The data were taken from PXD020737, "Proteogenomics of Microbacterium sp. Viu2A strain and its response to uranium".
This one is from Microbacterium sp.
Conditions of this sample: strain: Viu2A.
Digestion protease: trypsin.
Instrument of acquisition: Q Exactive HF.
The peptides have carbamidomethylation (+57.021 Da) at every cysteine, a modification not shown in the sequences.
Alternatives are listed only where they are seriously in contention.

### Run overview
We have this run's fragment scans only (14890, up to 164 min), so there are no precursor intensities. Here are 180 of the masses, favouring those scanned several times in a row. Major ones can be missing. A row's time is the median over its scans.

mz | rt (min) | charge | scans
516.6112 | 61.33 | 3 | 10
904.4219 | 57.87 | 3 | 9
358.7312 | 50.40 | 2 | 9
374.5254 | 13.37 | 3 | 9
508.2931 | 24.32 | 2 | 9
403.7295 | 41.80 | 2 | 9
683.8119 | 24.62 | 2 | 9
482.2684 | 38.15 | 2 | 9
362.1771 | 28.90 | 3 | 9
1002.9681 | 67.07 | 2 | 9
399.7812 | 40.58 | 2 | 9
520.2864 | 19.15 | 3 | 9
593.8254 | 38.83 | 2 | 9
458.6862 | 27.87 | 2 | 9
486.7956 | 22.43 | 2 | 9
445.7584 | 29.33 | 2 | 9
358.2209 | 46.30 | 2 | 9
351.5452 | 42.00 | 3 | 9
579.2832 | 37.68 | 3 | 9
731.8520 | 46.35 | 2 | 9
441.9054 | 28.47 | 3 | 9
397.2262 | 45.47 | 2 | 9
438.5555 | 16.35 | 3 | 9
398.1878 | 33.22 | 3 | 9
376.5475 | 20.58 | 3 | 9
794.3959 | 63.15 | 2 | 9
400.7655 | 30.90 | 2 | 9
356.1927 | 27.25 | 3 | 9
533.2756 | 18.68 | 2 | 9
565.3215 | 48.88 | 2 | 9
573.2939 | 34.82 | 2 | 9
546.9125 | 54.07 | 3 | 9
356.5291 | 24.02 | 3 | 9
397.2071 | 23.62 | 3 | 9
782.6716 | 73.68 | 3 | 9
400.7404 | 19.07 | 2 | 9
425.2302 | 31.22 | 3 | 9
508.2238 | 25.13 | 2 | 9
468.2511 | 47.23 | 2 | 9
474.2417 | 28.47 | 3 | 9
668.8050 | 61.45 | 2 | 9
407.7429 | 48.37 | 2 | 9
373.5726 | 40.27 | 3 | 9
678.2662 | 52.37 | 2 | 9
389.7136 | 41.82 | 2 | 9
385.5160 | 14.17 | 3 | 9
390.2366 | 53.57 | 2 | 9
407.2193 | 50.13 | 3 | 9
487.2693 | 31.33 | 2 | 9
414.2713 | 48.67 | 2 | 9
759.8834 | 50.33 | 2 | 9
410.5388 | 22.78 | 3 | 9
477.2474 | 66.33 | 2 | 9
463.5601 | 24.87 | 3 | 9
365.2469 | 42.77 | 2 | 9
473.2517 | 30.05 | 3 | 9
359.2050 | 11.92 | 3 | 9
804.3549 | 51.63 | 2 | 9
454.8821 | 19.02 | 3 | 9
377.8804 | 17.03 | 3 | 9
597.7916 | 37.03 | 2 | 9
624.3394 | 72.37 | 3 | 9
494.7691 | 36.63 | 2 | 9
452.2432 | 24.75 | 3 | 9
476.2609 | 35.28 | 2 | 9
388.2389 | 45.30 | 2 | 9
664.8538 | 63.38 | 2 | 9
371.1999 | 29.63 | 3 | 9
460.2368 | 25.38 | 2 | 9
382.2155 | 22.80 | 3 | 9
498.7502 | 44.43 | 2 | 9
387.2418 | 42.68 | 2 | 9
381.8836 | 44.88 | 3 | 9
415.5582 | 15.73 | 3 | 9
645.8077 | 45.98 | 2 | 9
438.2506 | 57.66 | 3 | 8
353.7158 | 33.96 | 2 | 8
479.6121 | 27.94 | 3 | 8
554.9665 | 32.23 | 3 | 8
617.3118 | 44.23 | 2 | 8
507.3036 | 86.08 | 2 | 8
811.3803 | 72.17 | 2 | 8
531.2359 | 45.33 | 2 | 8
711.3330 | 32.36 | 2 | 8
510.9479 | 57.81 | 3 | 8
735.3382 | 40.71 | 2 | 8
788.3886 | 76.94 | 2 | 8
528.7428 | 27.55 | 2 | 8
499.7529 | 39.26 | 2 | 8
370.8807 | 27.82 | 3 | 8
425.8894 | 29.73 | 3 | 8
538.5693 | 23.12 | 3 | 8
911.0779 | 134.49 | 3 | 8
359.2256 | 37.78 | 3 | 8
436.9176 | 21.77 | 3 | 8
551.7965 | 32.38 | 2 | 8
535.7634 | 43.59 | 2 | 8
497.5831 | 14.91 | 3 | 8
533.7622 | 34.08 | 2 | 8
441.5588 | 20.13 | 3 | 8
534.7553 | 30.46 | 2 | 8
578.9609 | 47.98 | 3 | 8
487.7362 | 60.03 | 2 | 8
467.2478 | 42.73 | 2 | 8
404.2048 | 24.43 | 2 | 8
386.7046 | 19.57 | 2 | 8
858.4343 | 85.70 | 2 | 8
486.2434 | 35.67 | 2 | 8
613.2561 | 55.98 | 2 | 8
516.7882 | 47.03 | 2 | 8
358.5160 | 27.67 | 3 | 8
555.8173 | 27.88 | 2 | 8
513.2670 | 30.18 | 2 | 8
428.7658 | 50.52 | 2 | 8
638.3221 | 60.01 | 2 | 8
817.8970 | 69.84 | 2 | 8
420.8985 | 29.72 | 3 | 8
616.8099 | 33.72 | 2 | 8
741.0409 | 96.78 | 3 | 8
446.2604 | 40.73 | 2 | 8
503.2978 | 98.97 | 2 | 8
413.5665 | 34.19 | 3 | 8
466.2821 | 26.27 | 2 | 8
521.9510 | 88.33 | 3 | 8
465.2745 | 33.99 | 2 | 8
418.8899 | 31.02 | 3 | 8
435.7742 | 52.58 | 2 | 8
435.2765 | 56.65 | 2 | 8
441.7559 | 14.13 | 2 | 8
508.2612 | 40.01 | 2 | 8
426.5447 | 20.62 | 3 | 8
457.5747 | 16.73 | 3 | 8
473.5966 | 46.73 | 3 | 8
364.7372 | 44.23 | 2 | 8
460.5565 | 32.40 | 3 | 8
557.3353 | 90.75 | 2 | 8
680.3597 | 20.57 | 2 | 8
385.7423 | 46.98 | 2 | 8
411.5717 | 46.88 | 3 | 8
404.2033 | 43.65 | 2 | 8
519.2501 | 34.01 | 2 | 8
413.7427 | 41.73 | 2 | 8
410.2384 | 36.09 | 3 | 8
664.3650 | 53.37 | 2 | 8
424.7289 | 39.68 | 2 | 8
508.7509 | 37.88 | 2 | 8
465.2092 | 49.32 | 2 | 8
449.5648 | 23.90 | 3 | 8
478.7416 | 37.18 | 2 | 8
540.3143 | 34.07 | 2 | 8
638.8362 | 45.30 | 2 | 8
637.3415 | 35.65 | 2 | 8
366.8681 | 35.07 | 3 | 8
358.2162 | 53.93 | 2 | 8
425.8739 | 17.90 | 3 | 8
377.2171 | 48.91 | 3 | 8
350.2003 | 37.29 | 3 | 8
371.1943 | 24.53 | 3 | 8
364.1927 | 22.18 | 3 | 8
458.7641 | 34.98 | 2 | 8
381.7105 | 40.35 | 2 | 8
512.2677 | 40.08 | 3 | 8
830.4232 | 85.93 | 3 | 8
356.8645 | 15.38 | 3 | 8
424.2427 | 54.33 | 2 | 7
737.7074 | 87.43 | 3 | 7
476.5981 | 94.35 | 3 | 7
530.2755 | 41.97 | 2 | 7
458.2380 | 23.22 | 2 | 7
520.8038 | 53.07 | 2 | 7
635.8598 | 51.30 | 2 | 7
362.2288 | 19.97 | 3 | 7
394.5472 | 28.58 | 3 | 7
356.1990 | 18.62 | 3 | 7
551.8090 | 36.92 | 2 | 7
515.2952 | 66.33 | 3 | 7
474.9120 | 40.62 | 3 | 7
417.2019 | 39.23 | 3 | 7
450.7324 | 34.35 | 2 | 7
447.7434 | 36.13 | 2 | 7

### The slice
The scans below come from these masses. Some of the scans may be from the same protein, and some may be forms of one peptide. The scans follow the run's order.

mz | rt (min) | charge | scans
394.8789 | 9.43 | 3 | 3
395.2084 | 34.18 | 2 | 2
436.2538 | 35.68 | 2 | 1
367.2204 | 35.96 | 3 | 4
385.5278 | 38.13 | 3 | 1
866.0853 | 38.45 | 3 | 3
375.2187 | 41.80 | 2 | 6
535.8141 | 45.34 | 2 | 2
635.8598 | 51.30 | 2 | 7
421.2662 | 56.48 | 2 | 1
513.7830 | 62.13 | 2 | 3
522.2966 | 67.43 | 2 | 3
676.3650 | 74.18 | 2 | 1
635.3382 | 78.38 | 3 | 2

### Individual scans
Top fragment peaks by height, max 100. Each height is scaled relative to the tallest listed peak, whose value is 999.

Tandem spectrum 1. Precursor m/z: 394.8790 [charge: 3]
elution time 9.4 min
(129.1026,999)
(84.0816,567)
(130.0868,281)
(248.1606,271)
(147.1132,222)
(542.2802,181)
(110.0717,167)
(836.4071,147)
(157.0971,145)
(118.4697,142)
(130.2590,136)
Shortlist: {"VGHRVEEQTK": "90%"}
Source protein: 50S ribosomal protein L24 (rplX, A0ACD4B493, Microbacterium maritypicum)
Peak labels: 84.0816 K-NH3 immonium, 110.0717 H immonium, 129.1026 a2, 130.0868 y1-NH3, 147.1132 y1, 157.0971 b2, 248.1606 y2, 542.2802 y9++

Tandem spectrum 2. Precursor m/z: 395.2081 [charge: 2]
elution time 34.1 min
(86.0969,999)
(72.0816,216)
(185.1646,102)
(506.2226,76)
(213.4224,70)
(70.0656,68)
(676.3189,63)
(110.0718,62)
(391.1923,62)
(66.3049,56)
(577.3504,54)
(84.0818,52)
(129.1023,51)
Shortlist: {"LGLDESR": "95%"}
Source protein: Putative beta-ketoadipyl-CoA thiolase (MLI01_12680, A0A4Y4B8Z9, Microbacterium maritypicum)
Peak labels: 86.0969 L/I immonium, 391.1923 y3, 506.2226 y4, 676.3189 y6

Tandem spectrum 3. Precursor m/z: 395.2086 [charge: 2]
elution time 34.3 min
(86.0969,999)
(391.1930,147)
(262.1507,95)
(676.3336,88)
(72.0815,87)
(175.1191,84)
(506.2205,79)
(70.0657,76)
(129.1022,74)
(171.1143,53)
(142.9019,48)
The same precursor as scan 2 and at about the same time. Recurring here: that scan's y3, y4 and y6.
Shortlist: {"LGLDESR": "99%"}
Source protein: Putative beta-ketoadipyl-CoA thiolase (MLI01_12680, A0A4Y4B8Z9, Microbacterium maritypicum)
Peak labels: 86.0969 L/I immonium, 171.1143 b2, 175.1191 y1, 262.1507 y2, 391.1930 y3, 506.2205 y4, 676.3336 y6

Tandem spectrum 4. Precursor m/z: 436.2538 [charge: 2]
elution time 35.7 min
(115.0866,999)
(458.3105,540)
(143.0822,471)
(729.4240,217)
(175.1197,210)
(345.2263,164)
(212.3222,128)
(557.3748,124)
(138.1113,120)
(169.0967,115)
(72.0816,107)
Shortlist: {"AAGDVIVAR": "99%"}
Source protein: Oxidoreductase (MLI01_00670, A0A4Y4B3C6, Microbacterium maritypicum)
Peak labels: 72.0816 V immonium, 115.0866 a2, 143.0822 b2, 175.1197 y1, 345.2263 y3, 458.3105 y4, 557.3748 y5, 729.4240 y7

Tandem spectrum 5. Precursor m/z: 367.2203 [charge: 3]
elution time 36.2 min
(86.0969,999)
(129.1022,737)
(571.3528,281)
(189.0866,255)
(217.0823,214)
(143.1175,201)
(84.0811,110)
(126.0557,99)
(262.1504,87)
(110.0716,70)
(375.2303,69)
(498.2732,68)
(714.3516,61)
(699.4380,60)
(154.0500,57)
Shortlist: {"SEIAKPVLSR": "99%"}
Source protein: Uroporphyrinogen-III synthase (NMQ05_16295, A0ACD4B4N8, Microbacterium maritypicum)
Peak labels: 84.0811 K-NH3 immonium, 86.0969 L/I immonium, 189.0866 a2, 217.0823 b2, 262.1504 y2, 375.2303 y3, 571.3528 y5, 699.4380 y6

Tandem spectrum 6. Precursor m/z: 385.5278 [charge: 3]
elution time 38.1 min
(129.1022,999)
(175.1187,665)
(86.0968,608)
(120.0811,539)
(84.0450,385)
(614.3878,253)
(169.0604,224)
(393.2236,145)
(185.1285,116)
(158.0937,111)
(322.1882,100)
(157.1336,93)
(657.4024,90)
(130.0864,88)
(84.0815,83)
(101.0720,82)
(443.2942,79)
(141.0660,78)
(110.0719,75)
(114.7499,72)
Shortlist: {"QGGFRSEAFR": "80%"}
Source protein: ABC transporter ATP-binding protein (NMQ05_11845, A0ACD4B2I8, Microbacterium maritypicum), if the peptide is right
Peak labels: 84.0450 E-H2O immonium, 101.0720 a1, 120.0811 F immonium, 158.0937 a2, 169.0604 b2-NH3, 175.1187 y1, 322.1882 y2, 393.2236 y3

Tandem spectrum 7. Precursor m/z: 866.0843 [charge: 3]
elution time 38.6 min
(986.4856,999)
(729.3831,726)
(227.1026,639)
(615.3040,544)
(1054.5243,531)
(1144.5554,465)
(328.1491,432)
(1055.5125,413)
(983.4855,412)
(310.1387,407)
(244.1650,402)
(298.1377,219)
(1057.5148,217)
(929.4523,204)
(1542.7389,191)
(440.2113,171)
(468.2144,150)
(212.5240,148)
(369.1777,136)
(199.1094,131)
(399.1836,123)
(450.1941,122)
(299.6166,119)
Shortlist: unidentified

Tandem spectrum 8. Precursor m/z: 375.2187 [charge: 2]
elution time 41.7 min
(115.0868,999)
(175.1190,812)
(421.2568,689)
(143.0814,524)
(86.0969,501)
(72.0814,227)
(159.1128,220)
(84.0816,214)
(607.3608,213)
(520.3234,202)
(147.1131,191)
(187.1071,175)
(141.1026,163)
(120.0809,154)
Shortlist: {"AASVVFR": "98%"}
Source protein: SDR family oxidoreductase (F6W70_02640, A0AAD3X320, Microbacterium maritypicum)
Peak labels: 72.0814 V immonium, 115.0868 a2, 120.0809 F immonium, 143.0814 b2, 159.1128 int(SV-CO), 175.1190 y1, 187.1071 int(SV), 421.2568 y3, 520.3234 y4, 607.3608 y5

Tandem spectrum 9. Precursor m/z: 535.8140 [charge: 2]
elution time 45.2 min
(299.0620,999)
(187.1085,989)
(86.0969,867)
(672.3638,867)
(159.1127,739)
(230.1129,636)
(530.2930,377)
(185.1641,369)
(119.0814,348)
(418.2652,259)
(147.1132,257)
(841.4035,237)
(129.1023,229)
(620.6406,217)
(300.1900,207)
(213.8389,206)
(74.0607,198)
Shortlist: {"SVLVAAPTGAGK": "90%"}
Source protein: RNA helicase (RSA3_05070, A0A147F9U4, Microbacterium testaceum)
Peak labels: 74.0607 T immonium, 86.0969 L/I immonium, 129.1023 y1-H2O, 147.1132 y1, 159.1127 a2, 187.1085 b2, 230.1129 int(TGA), 300.1900 b3, 530.2930 y6, 672.3638 y8

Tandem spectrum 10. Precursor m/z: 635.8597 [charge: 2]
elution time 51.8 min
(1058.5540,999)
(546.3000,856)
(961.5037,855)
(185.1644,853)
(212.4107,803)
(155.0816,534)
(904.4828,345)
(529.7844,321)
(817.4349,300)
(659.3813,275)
Shortlist: {"IVPGSGTITVNGR": "60%", "LVPGSGTITVNGR": "30%"}
Leucine and isoleucine cannot be told apart here.
Source protein: 30S ribosomal protein S9 (rpsI, A0ACD4B938, Microbacterium maritypicum)
Peak labels (first sequence): 155.0816 int(PG), 185.1644 a2, 529.7844 y11++, 546.3000 y5, 659.3813 y6, 904.4828 y9, 961.5037 y10, 1058.5540 y11

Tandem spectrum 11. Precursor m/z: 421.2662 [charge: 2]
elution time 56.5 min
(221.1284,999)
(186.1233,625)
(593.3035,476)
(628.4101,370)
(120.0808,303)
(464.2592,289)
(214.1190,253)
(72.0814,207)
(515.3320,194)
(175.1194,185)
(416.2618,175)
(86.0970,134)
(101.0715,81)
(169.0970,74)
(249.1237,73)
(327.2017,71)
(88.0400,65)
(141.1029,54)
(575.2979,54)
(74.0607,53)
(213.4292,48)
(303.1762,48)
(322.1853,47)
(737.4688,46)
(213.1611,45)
Shortlist: {"NVLVIGAR": "99%"}
Source protein: Purine-nucleoside phosphorylase (NMQ05_06340, A0ACD4BA13, Microbacterium maritypicum)
Peak labels: 72.0814 V immonium, 86.0970 L/I immonium, 175.1194 y1, 186.1233 a2, 213.1611 int(VL), 214.1190 b2, 303.1762 y3, 327.2017 b3, 416.2618 y4, 515.3320 y5, 628.4101 y6

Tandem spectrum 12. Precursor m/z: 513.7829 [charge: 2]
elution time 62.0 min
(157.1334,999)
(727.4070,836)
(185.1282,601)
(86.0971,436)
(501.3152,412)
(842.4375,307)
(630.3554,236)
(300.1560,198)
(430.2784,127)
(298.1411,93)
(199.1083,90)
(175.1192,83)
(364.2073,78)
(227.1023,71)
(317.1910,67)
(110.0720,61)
Shortlist: {"ALDPEALAAR": "99%"}
Source protein: SDR family oxidoreductase (F6W70_02640, A0AAD3X320, Microbacterium maritypicum)
Peak labels: 86.0971 L/I immonium, 157.1334 a2, 175.1192 y1, 185.1282 b2, 199.1083 int(PE-CO), 227.1023 int(PE), 298.1411 int(PEA), 300.1560 b3, 317.1910 y3, 364.2073 y7++, 430.2784 y4, 501.3152 y5, 630.3554 y6, 727.4070 y7, 842.4375 y8

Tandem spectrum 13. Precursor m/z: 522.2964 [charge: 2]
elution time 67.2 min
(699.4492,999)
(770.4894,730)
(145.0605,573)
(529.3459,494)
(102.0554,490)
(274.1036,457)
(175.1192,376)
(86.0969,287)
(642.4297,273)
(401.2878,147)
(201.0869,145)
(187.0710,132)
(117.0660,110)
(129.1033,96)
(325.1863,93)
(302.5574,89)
Shortlist: {"SGEAGIQLLR": "99%"}
Source protein: Imidazole glycerol phosphate synthase subunit HisH (hisH, A0ACD4B8W2, Microbacterium maritypicum)
Peak labels: 86.0969 L/I immonium, 102.0554 E immonium, 117.0660 a2, 145.0605 b2, 175.1192 y1, 187.0710 int(GE), 201.0869 int(EA), 274.1036 b3, 401.2878 y3, 529.3459 y4, 642.4297 y5, 699.4492 y6, 770.4894 y7

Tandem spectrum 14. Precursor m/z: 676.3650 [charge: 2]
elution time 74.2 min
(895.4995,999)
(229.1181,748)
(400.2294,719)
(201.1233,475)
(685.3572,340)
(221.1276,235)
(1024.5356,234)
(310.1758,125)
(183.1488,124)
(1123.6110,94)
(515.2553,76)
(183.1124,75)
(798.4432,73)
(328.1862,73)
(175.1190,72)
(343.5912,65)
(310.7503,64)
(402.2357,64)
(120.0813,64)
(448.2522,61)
Shortlist: {"EVVEPLGLDPQR": "99%"}
Source protein: Glucosamine-6-phosphate deaminase (nagB, A0ACD4B915, Microbacterium maritypicum)
Peak labels: 175.1190 y1, 201.1233 a2, 229.1181 b2, 310.1758 b3-H2O, 328.1862 b3, 400.2294 y3, 448.2522 y8++, 515.2553 y4, 685.3572 y6, 798.4432 y7, 895.4995 y8, 1024.5356 y9, 1123.6110 y10

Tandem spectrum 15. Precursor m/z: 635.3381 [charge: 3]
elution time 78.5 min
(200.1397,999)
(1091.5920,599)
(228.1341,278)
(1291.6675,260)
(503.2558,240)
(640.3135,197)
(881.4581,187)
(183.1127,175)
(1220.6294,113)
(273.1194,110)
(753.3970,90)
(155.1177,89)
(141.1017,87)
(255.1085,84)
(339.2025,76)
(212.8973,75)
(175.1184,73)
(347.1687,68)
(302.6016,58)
Shortlist: {"NIGNTIAEPLQIHGVGDR": "99%"}
Source protein: ABC transporter ATP-binding protein (NMQ05_11845, A0ACD4B2I8, Microbacterium maritypicum)
Peak labels: 175.1184 y1, 200.1397 a2, 228.1341 b2, 273.1194 y2-NH3, 339.2025 int(PLQ), 347.1687 y3, 503.2558 y5, 640.3135 y6, 753.3970 y7, 881.4581 y8, 1091.5920 y10, 1220.6294 y11, 1291.6675 y12

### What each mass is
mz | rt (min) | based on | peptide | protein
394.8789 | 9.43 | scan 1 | VGHRVEEQTK | rplX
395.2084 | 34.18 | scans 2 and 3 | LGLDESR | Putative beta-ketoadipyl-CoA thiolase (A0A4Y4B8Z9)
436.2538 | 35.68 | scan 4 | AAGDVIVAR | Oxidoreductase (A0A4Y4B3C6)
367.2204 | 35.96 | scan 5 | SEIAKPVLSR | Uroporphyrinogen-III synthase (A0ACD4B4N8)
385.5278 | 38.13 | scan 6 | QGGFRSEAFR (uncertain) | ABC transporter ATP-binding protein (A0ACD4B2I8), if the peptide is right
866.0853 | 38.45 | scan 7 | no label | -
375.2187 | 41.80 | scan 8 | AASVVFR | SDR family oxidoreductase (A0AAD3X320)
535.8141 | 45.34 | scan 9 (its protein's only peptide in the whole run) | SVLVAAPTGAGK | RNA helicase (A0A147F9U4) (rests on one peptide)
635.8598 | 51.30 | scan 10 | IVPGSGTITVNGR (I or L uncertain) | rpsI
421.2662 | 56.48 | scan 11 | NVLVIGAR | Purine-nucleoside phosphorylase (A0ACD4BA13)
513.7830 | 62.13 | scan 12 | ALDPEALAAR | SDR family oxidoreductase (A0AAD3X320)
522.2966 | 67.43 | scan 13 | SGEAGIQLLR | hisH
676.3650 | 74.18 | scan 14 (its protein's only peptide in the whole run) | EVVEPLGLDPQR | nagB (rests on one peptide)
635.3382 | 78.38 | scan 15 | NIGNTIAEPLQIHGVGDR | ABC transporter ATP-binding protein (A0ACD4B2I8)

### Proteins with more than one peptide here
- Scans 8 and 12: 2 peptides of SDR family oxidoreductase (F6W70_02640, A0AAD3X320, Microbacterium maritypicum). These scans cover residues 181-187 and 190-199 of its 219 residues.